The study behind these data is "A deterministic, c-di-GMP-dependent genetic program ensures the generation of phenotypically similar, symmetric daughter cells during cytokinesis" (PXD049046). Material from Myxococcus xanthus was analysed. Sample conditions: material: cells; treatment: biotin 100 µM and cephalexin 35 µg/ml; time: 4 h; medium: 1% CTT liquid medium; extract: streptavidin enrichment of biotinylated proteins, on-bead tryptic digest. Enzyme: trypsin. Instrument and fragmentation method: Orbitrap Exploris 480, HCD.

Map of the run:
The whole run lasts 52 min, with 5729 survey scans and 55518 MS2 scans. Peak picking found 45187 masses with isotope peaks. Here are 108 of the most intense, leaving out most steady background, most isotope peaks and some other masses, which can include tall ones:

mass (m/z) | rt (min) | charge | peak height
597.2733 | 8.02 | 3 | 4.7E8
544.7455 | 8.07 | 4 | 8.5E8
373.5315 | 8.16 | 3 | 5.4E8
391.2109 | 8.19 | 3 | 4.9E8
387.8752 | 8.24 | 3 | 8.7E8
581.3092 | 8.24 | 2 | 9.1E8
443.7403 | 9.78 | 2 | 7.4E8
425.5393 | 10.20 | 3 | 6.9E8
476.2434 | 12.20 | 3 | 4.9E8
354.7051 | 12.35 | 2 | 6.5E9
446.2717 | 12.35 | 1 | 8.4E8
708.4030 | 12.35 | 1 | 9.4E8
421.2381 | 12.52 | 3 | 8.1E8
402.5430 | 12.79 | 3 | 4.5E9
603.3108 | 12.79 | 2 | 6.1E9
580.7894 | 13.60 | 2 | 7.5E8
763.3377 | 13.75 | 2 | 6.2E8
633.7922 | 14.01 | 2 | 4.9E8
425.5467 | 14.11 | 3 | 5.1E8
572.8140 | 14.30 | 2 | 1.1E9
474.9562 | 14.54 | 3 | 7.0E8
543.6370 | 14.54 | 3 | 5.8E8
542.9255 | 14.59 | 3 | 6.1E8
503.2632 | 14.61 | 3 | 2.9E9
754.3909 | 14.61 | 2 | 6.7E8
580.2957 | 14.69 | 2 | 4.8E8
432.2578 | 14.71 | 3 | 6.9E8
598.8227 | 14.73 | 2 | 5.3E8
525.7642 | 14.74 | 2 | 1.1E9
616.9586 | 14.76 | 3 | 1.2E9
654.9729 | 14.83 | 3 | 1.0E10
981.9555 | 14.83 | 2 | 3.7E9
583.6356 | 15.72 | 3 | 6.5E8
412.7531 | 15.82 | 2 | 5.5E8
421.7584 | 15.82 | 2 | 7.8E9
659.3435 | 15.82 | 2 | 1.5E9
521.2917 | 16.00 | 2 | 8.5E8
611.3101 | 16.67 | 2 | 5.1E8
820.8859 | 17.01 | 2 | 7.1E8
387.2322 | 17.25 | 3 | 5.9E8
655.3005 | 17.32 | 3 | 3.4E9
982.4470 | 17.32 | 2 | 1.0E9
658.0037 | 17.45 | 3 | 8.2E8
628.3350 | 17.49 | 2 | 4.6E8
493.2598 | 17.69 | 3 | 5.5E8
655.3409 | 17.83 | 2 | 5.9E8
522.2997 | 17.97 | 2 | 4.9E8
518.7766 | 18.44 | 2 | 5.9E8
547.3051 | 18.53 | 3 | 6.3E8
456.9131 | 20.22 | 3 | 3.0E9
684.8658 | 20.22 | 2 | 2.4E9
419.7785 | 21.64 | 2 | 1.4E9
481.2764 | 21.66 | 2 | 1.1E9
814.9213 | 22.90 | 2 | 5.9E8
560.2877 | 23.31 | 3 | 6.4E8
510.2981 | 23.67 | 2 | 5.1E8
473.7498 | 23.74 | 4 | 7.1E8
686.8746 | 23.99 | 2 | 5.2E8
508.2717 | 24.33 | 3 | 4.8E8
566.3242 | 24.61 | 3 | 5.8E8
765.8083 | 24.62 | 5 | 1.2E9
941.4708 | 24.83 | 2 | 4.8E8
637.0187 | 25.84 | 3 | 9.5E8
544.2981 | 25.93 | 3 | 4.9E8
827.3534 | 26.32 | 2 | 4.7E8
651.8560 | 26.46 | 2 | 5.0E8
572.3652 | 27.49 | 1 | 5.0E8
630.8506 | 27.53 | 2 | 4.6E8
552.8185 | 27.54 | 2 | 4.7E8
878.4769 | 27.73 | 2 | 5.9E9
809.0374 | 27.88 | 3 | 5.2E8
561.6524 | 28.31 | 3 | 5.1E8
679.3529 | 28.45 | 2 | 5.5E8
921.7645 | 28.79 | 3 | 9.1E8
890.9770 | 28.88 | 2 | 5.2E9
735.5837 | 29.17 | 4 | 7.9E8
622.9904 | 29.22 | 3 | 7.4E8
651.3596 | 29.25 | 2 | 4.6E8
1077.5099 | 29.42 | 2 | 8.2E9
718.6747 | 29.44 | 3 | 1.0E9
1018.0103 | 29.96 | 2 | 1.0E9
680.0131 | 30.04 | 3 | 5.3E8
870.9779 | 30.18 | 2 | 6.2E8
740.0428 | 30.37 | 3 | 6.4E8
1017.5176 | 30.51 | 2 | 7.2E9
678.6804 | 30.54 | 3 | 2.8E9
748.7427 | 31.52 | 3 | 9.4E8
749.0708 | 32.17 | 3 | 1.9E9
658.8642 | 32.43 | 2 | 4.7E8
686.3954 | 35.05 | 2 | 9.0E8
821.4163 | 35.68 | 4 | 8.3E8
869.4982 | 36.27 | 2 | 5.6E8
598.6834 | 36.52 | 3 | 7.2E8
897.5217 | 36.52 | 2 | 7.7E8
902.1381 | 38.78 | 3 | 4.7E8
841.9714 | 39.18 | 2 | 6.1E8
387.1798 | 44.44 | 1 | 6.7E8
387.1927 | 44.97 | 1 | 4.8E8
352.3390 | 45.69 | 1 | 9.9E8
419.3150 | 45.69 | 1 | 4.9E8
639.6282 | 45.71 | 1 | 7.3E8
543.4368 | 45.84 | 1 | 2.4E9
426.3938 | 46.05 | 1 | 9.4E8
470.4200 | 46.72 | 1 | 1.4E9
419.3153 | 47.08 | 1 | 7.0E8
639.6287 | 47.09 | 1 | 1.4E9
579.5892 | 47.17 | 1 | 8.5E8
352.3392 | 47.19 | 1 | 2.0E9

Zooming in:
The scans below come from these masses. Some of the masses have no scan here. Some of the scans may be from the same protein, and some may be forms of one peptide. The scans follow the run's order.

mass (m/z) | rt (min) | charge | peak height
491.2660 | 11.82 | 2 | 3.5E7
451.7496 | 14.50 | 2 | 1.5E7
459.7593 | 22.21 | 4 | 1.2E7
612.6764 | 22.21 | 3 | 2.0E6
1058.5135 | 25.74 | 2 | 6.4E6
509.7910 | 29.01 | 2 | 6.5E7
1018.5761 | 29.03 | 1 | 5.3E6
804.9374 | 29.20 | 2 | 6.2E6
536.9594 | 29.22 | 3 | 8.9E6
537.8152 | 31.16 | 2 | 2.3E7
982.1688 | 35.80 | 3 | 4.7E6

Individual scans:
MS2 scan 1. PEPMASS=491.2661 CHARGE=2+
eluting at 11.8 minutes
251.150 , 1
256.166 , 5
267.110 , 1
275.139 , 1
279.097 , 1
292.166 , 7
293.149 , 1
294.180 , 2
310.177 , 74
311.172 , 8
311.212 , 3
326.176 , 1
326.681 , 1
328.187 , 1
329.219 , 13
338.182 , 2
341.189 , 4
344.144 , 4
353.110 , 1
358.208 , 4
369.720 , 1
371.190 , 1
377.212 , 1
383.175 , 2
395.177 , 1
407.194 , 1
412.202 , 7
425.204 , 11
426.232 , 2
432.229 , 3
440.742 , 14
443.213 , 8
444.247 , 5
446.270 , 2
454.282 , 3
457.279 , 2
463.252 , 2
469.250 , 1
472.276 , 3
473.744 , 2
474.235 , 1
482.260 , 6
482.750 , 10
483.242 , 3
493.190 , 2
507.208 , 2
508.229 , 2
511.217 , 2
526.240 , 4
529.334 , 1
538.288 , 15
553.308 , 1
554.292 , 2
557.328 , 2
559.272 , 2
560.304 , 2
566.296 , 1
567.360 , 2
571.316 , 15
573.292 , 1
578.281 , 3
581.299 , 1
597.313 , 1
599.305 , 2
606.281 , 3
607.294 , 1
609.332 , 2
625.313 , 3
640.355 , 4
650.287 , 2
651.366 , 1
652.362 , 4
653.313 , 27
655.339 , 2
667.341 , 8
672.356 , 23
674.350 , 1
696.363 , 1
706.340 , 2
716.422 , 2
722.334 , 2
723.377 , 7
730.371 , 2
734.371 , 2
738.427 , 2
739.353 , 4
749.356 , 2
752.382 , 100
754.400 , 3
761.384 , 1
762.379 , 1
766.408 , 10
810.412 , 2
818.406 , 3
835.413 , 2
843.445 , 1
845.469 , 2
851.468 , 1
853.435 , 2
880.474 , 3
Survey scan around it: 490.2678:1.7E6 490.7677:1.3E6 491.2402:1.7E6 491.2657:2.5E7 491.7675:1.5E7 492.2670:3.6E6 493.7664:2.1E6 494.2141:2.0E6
Annotated peaks: y2+ at 310.177, y3+ at 425.204, y4+ at 538.288, y5+ at 653.313, y6+ at 752.382, y7+ at 880.474, y7++ at 440.742, b3+ at 329.219, b4+ at 444.247, b5+ at 557.328, b6+ at 672.356, b7+ at 835.413, y2-H2O+ at 292.166, y2-NH3+ at 293.149, y3-H2O+ at 407.194, y6-H2O+ at 734.371, y7-NH3++ at 432.229, b3-H2O+ at 311.212, b4-H2O+ at 426.232, a5+ at 529.334, precursor-H2O++ at 482.260, precursor-NH3++ at 482.750, int. DY at 279.097, int. VDI at 328.187, int. DID at 344.144, int. VDID at 443.213, int. DIDY at 507.208
Suggested sequence: TKVDIDYK (confidence 99%)
From: Hypoxanthine phosphoribosyltransferase (hpt, A0A4Y6CES9)
Another precursor seems to contribute: YGSAMPVEK, charge 2, m/z 491.24; its peaks: y4+ at 472.276, y6+ at 674.350, y7+ at 761.384, y8+ at 818.406

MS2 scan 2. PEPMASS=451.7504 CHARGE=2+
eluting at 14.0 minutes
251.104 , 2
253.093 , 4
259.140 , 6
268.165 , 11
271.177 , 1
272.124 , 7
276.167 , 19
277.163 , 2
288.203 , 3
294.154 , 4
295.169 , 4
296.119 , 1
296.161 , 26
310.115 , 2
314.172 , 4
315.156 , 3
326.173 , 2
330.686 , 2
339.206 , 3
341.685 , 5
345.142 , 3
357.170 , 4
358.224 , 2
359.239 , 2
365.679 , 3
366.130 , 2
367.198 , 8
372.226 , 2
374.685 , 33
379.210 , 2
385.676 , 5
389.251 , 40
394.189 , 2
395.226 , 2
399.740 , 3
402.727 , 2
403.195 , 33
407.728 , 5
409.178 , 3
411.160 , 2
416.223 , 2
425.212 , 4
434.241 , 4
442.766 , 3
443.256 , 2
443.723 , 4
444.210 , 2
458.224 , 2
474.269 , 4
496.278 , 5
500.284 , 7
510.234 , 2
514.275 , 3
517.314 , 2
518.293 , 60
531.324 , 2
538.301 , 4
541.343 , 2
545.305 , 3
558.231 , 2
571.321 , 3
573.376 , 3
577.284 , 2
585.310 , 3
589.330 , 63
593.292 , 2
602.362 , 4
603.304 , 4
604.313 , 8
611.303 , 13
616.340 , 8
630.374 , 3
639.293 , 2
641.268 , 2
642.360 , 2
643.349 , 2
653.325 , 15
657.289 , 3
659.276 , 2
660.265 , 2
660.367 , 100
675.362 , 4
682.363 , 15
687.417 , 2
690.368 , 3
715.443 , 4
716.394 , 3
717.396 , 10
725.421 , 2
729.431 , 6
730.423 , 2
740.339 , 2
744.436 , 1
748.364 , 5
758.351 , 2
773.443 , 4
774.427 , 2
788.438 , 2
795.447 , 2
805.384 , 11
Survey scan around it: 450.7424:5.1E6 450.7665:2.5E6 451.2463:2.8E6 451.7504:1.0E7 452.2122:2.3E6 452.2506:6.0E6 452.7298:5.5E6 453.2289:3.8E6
Annotated peaks: y2+ at 276.167, y3+ at 389.251, y4+ at 518.293, y5+ at 589.330, y5++ at 295.169, y6+ at 660.367, y6++ at 330.686, b3+ at 314.172, y2-NH3+ at 259.140, y3-NH3+ at 372.226, y4-H2O+ at 500.284, y5-H2O+ at 571.321, y6-H2O+ at 642.360, b3-H2O+ at 296.161, b4-H2O+ at 367.198, int. AAE at 272.124
Suggested sequence: ELAAEITR (confidence 99%)
From: Hypoxanthine phosphoribosyltransferase (hpt, A0A4Y6CES9)
Another precursor seems to contribute: SYDIYSR, charge 2, m/z 452.21; its peaks: b2+ at 251.104, b3+ at 366.130, y3+ at 425.212, y4+ at 538.301, y5+ at 653.325

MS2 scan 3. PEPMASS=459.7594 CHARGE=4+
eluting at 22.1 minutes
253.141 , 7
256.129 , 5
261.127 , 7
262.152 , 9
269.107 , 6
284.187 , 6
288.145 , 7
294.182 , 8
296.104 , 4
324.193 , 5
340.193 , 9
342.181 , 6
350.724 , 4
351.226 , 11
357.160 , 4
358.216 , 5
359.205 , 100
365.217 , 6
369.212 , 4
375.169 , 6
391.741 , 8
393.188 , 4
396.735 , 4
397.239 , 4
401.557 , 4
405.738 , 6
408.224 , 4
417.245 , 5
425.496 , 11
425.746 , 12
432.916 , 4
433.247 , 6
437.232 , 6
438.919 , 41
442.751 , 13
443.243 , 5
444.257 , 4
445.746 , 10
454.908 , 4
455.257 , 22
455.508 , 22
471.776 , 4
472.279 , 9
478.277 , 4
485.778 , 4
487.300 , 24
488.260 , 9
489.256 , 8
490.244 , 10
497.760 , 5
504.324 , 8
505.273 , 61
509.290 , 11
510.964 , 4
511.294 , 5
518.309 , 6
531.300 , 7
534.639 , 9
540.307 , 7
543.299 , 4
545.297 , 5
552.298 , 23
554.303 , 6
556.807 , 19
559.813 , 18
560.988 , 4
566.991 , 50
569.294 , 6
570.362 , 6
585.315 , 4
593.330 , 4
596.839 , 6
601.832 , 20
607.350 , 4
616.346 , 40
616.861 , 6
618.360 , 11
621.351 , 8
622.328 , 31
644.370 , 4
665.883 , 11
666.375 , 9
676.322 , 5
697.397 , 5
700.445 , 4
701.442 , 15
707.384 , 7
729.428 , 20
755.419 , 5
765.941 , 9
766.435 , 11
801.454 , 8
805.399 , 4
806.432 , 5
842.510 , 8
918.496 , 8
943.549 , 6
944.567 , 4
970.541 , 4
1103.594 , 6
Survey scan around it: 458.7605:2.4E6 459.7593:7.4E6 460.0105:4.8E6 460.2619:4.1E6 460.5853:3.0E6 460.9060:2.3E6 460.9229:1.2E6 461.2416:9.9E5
Annotated peaks: y2+ at 262.152, y3+ at 359.205, y4+ at 487.300, y5+ at 616.346, y6+ at 729.428, y6++ at 365.217, y7+ at 842.510, y8+ at 943.549, y8++ at 472.279, y9+ at 1103.594, y9++ at 552.298, y10++ at 601.832, y10+++ at 401.557, y11++ at 665.883, y11+++ at 444.257, y13++ at 765.941, y13+++ at 510.964, y14++ at 801.454, y14+++ at 534.639, y15+++ at 566.991, y15++++ at 425.496, b4+ at 393.188, b9++ at 497.760, b10++ at 554.303, y3-NH3+ at 342.181, y9-H2O++ at 543.299, y10-NH3++ at 593.330, b3-H2O+ at 288.145, b5-H2O+ at 488.260, b7-H2O++ at 358.216, b9-NH3++ at 489.256, b10-H2O++ at 545.297, precursor-H2O++++ at 455.257, precursor-NH3++++ at 455.508, int. PAS at 256.129, int. C[Carbamidomethyl]TL-H2O at 357.160, int. PASL at 369.212, int. C[Carbamidomethyl]TL at 375.169, y15++++ M+1 at 425.746, y13+++ M+1 at 511.294
Suggested sequence: HPASLKVC[Carbamidomethyl]TLLEKPSR (confidence 99%)
From: Hypoxanthine phosphoribosyltransferase (hpt, A0A4Y6CES9)

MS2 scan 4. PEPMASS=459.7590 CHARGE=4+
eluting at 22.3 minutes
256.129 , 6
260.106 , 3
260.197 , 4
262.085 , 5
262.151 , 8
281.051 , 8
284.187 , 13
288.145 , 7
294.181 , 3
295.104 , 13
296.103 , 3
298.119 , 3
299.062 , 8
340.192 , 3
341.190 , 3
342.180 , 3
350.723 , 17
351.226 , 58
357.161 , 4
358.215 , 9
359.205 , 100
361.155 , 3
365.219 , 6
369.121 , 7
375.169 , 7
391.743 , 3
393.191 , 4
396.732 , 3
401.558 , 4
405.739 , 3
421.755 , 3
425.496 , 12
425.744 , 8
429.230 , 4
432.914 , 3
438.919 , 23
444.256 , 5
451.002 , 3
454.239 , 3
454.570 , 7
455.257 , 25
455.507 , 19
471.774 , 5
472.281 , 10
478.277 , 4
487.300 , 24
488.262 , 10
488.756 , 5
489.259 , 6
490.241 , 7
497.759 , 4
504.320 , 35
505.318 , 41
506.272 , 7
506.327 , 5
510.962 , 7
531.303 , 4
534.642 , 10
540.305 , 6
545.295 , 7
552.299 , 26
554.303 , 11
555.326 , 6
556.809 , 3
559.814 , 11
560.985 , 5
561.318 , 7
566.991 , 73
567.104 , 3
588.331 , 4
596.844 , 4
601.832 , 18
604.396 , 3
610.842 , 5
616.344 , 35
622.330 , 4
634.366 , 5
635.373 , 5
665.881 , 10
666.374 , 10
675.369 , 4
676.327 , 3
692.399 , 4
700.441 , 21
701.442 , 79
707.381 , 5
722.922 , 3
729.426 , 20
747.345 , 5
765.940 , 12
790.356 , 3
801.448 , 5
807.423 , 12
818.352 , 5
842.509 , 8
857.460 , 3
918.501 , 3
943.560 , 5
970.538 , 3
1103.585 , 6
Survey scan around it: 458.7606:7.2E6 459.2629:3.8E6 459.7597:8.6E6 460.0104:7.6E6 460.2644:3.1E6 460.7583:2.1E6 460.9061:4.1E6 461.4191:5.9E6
Same precursor as scan 3 and at about the same time. Recurring here: that scan's y11++, y11+++, y13++, y13+++, y14++, y14+++, y15+++ and y15++++.
Annotated peaks: y2+ at 262.151, y3+ at 359.205, y4+ at 487.300, y5+ at 616.344, y6+ at 729.426, y6++ at 365.219, y7+ at 842.509, y7++ at 421.755, y8+ at 943.560, y8++ at 472.281, y9+ at 1103.585, y9++ at 552.299, y10++ at 601.832, y10+++ at 401.558, y11++ at 665.881, y11+++ at 444.256, y13++ at 765.940, y13+++ at 510.962, y14++ at 801.448, y14+++ at 534.642, y15+++ at 566.991, y15++++ at 425.496, b4+ at 393.191, b5+ at 506.272, b6+ at 634.366, b9++ at 497.759, b10++ at 554.303, b11++ at 610.842, b12++ at 675.369, y3-H2O+ at 341.190, y3-NH3+ at 342.180, b3-H2O+ at 288.145, b5-H2O+ at 488.262, b7-H2O++ at 358.215, b9-H2O++ at 488.756, b10-H2O++ at 545.295, a5+ at 478.277, precursor-H2O++++ at 455.257, precursor-NH3++++ at 455.507, int. PAS at 256.129, int. VC[Carbamidomethyl] at 260.106, int. C[Carbamidomethyl]T at 262.085, int. C[Carbamidomethyl]TL-H2O at 357.161, int. VC[Carbamidomethyl]T at 361.155, int. C[Carbamidomethyl]TL at 375.169, y15++++ M+1 at 425.744
Suggested sequence: HPASLKVC[Carbamidomethyl]TLLEKPSR (confidence 99%)
From: Hypoxanthine phosphoribosyltransferase (hpt, A0A4Y6CES9)

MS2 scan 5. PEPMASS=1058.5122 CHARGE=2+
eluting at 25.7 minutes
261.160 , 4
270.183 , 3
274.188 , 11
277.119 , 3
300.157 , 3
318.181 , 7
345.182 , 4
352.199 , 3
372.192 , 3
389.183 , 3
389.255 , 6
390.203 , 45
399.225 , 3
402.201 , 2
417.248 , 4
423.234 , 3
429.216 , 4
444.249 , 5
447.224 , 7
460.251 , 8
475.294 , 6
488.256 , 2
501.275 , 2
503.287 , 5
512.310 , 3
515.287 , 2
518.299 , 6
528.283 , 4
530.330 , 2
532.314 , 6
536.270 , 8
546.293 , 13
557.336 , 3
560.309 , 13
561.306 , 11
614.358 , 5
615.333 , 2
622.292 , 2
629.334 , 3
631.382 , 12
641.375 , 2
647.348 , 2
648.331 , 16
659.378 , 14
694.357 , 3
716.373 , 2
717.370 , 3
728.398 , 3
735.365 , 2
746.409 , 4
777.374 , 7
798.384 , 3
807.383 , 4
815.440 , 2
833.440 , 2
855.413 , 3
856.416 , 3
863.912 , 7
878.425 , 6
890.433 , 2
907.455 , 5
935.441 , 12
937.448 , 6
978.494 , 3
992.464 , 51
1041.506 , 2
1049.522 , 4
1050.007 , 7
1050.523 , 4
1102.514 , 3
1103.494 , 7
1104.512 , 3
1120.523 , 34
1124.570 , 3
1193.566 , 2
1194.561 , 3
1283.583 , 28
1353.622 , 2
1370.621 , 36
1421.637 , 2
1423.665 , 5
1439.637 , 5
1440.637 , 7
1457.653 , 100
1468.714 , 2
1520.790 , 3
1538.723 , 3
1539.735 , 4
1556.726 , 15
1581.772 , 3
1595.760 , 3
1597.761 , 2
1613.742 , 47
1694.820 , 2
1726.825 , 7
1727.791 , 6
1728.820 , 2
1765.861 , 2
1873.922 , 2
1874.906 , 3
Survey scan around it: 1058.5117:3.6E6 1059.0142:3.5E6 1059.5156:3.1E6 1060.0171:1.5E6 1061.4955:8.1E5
Annotated peaks: y2+ at 274.188, y4+ at 460.251, y5+ at 561.306, y6+ at 648.331, y7+ at 777.374, y8+ at 878.425, y9+ at 935.441, y10+ at 992.464, y11+ at 1120.523, y12+ at 1283.583, y13+ at 1370.621, y14+ at 1457.653, y15+ at 1556.726, y16+ at 1613.742, y16++ at 807.383, y17+ at 1726.825, y17++ at 863.912, y18++ at 937.448, b3+ at 390.203, b4+ at 503.287, b5+ at 560.309, b6+ at 659.378, b7+ at 746.409, b8+ at 833.440, b10+ at 1124.570, y11-H2O+ at 1102.514, y11-NH3+ at 1103.494, y14-H2O+ at 1439.637, y14-NH3+ at 1440.637, b3-H2O+ at 372.192, b7-H2O+ at 728.398, b9-H2O+ at 978.494, a4+ at 475.294, a5+ at 532.314, a6+ at 631.382, precursor-NH3++ at 1050.007, int. FL at 261.160, int. LGV at 270.183, int. EF at 277.119, int. FLG at 318.181, int. FLGV at 417.248, int. EFLG at 447.224
Suggested sequence: LEFLGVSSYQGGTESTGEVR (confidence 99%)
From: Hypoxanthine phosphoribosyltransferase (hpt, A0A4Y6CES9)

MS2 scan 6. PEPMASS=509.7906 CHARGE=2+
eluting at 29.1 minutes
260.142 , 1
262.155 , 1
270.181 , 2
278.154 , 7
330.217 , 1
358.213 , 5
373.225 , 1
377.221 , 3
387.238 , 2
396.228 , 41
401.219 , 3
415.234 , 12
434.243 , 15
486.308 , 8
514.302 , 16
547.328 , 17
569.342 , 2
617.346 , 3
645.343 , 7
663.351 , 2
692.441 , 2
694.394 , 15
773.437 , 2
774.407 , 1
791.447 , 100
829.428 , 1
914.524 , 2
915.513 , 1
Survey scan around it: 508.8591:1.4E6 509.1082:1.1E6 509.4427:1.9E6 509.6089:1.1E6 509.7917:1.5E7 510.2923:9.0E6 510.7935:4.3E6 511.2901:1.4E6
Annotated peaks: y2+ at 278.154, y3+ at 377.221, y4+ at 434.243, y5+ at 547.328, y6+ at 694.394, y7+ at 791.447, y7++ at 396.228, y2-H2O+ at 260.142, int. IGV at 270.181, int. IPF at 358.213, int. IGVM at 401.219, int. PFIG at 415.234, int. PFIGV at 514.302, int. PFIGVM at 645.343
Suggested sequence: NIPFIGVMK (confidence 99%)
From: Hypoxanthine phosphoribosyltransferase (hpt, A0A4Y6CES9)

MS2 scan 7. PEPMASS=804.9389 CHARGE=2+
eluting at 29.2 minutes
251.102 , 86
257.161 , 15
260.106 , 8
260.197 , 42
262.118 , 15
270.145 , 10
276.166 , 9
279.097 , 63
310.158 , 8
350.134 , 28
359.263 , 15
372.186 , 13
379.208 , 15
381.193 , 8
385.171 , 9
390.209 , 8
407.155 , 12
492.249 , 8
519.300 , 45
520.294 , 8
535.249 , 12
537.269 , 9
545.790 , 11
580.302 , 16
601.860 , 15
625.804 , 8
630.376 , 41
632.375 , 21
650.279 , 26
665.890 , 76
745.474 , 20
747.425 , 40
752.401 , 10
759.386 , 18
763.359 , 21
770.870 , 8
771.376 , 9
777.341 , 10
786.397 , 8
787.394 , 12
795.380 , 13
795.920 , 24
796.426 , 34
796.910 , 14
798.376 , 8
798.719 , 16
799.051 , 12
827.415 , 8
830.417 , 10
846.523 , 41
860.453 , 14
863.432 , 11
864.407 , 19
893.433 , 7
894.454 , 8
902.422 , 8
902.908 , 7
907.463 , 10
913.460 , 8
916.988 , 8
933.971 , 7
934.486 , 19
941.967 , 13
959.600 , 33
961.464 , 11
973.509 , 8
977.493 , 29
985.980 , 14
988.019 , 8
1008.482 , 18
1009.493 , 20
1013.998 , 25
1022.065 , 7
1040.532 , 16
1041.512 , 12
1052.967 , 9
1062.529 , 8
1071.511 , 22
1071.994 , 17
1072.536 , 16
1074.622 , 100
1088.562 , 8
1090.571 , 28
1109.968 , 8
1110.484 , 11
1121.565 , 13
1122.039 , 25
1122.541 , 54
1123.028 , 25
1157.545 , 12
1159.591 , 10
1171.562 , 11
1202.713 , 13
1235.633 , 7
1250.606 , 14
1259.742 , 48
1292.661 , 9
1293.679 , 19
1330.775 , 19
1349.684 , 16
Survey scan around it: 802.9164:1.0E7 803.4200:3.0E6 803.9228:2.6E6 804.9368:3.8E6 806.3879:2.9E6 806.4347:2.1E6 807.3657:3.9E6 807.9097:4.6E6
Annotated peaks: y2+ at 260.197, y3+ at 359.263, y4+ at 519.300, y5+ at 632.375, y6+ at 745.474, y7+ at 846.523, y8+ at 959.600, y9+ at 1074.622, y10+ at 1202.713, y10++ at 601.860, y11+ at 1259.742, y11++ at 630.376, y12+ at 1330.775, y12++ at 665.890, y13++ at 747.425, b2+ at 279.097, b3+ at 350.134, b4+ at 407.155, b5+ at 535.249, b6+ at 650.279, b7+ at 763.359, b8+ at 864.407, b9+ at 977.493, b10+ at 1090.571, b10++ at 545.790, b11+ at 1250.606, b11++ at 625.804, b12+ at 1349.684, b10-NH3++ at 537.269, a2+ at 251.102, precursor-H2O++ at 795.920, precursor-NH3++ at 796.426, int. AGK at 257.161, int. C[Carbamidomethyl]V at 260.106, int. AGKD at 372.186
Suggested sequence: DYAGKDLTLIC[Carbamidomethyl]VLK (confidence 99%)
From: Hypoxanthine phosphoribosyltransferase (hpt, A0A4Y6CES9)

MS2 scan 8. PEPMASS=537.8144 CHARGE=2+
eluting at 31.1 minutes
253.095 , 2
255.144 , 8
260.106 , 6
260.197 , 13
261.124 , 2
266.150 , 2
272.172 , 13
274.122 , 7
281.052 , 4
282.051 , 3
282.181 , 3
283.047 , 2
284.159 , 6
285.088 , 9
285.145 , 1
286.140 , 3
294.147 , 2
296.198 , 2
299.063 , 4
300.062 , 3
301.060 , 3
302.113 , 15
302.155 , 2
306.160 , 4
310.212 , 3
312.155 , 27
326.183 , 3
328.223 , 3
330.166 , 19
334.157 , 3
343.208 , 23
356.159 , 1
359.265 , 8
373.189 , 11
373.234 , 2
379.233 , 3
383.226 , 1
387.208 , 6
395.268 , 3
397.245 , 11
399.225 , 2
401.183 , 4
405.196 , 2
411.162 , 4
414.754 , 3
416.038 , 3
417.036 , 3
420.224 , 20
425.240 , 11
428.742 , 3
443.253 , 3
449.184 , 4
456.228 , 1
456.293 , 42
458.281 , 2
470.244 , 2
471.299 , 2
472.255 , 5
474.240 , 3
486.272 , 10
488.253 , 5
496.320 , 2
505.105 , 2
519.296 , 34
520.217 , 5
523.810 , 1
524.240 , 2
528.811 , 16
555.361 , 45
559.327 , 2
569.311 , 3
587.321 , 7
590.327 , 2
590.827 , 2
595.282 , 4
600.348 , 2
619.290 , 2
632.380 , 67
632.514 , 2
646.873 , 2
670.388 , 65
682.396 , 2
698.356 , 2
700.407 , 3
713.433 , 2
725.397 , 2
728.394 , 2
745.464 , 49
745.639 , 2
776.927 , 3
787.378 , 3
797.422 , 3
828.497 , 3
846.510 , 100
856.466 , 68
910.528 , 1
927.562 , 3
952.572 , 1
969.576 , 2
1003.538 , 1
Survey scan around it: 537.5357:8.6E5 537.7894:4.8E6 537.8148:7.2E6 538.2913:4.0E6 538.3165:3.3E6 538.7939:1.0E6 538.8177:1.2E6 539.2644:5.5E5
Relative to scan 7, the neutral mass is about 534.25 Da lighter. Shared peaks include that scan's y2+, y3+, y4+, y5+, y6+ and y7+. Moved by the same mass: that scan's b8+ to 330.166 (b3+ here), b9+ to 443.253 (b4+ here).
Annotated peaks: y2+ at 260.197, y3+ at 359.265, y4+ at 519.296, y5+ at 632.380, y6+ at 745.464, y6++ at 373.234, y7+ at 846.510, b3+ at 330.166, b4+ at 443.253, y7-H2O+ at 828.497, y7-H2O++ at 414.754, y8-H2O++ at 471.299, b3-H2O+ at 312.155, b4-H2O+ at 425.240, b6-H2O+ at 698.356, b7-H2O+ at 797.422, precursor-H2O++ at 528.811, int. C[Carbamidomethyl]V at 260.106, int. IC[Carbamidomethyl] at 274.122, int. LTL-H2O at 310.212, int. LTL at 328.223, int. IC[Carbamidomethyl]V at 373.189, int. LIC[Carbamidomethyl] at 387.208, int. LIC[Carbamidomethyl]V at 486.272, int. TLIC[Carbamidomethyl] at 488.253
Suggested sequence: DLTLIC[Carbamidomethyl]VLK (confidence 99%)
From: Hypoxanthine phosphoribosyltransferase (hpt, A0A4Y6CES9)
Another precursor seems to contribute: AFWDVLAPR, charge 2, m/z 537.79; its peaks: y2+ at 272.172, y3+ at 343.208, y4+ at 456.293, b4+ at 520.217, y5+ at 555.361, b5+ at 619.290, y6+ at 670.388, y7+ at 856.466, y8+ at 1003.538

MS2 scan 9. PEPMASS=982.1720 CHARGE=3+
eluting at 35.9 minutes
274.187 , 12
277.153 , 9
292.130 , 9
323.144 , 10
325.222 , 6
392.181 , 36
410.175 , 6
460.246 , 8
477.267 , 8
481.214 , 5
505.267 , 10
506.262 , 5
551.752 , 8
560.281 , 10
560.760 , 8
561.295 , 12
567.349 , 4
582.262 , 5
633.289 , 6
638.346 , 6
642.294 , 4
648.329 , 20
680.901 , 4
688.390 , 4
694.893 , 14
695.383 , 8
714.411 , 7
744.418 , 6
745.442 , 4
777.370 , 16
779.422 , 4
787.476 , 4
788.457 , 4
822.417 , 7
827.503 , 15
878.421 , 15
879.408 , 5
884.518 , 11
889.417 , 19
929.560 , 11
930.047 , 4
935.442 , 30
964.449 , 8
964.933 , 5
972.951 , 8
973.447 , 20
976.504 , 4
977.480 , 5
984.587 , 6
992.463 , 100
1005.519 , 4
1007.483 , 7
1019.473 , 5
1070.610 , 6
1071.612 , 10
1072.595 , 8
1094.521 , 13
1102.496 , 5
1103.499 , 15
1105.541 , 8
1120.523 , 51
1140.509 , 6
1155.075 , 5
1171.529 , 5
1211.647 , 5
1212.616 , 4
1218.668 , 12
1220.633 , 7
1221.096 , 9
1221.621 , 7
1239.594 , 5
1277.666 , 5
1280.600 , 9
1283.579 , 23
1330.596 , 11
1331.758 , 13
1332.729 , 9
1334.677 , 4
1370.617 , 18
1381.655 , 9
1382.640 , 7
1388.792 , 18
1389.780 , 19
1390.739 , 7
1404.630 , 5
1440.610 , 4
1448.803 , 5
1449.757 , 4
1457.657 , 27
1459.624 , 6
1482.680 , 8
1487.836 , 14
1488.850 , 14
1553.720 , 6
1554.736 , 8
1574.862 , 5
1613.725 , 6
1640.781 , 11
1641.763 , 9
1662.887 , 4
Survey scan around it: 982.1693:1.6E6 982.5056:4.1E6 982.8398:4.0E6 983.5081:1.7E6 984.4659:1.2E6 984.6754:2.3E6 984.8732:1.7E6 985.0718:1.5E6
Relative to scan 5, the neutral mass is about 828.48 Da heavier. Shared peaks include scan 5's y8+, y9+, y10+, y11+, y12+, y13+, y14+ and y16+. Moved by the same mass: scan 5's b3+ to 1218.668 (b10+ here), b4+ to 1331.758 (b11+ here), b5+ to 1388.792 (b12+ here), b6+ to 1487.836 (b13+ here), b7+ to 1574.862 (b14+ here).
Annotated peaks: y2+ at 274.187, y4+ at 460.246, y5+ at 561.295, y6+ at 648.329, y7+ at 777.370, y8+ at 878.421, y9+ at 935.442, y10+ at 992.463, y11+ at 1120.523, y11++ at 560.760, y12+ at 1283.579, y12++ at 642.294, y13+ at 1370.617, y14+ at 1457.657, y16+ at 1613.725, y23++ at 1220.633, y25++ at 1334.677, b2+ at 277.153, b3+ at 392.181, b4+ at 505.267, b9+ at 1071.612, b10+ at 1218.668, b11+ at 1331.758, b12+ at 1388.792, b12++ at 694.893, b13+ at 1487.836, b13++ at 744.418, b14+ at 1574.862, b18++ at 1005.519, y11-H2O+ at 1102.496, y11-NH3+ at 1103.499, y11-H2O++ at 551.752, y12-H2O++ at 633.289, y14-NH3+ at 1440.610, b14-NH3++ at 779.422, a4+ at 477.267, precursor-NH3+++ at 976.504, int. YQ at 292.130, int. PVK at 325.222, int. PVKLE at 567.349, b13+ M+1 at 1488.850
Suggested sequence: YIDLPVKLEFLGVSSYQGGTESTGEVR (confidence 99%)
From: Hypoxanthine phosphoribosyltransferase (hpt, A0A4Y6CES9)

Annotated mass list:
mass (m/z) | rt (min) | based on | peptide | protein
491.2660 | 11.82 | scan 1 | TKVDIDYK | hpt
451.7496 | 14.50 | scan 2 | ELAAEITR | hpt
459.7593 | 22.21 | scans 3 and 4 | HPASLKVC[Carbamidomethyl]TLLEKPSR | hpt
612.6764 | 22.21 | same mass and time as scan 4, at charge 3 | HPASLKVC[Carbamidomethyl]TLLEKPSR | hpt
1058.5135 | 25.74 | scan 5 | LEFLGVSSYQGGTESTGEVR | hpt
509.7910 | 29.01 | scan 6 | NIPFIGVMK | hpt
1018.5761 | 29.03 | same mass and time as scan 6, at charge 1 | NIPFIGVMK | hpt
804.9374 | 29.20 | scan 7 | DYAGKDLTLIC[Carbamidomethyl]VLK | hpt
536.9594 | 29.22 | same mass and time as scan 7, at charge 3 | DYAGKDLTLIC[Carbamidomethyl]VLK | hpt
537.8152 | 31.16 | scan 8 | DLTLIC[Carbamidomethyl]VLK | hpt
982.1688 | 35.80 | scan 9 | YIDLPVKLEFLGVSSYQGGTESTGEVR | hpt

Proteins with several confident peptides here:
- Scans 1, 2, 3, 4, 5, 6, 7, 8 and 9: 8 peptides of Hypoxanthine phosphoribosyltransferase (hpt, A0A4Y6CES9). These scans cover residues 23-44, 56-82, 120-135, 138-145 and 167-175 of its 177 residues.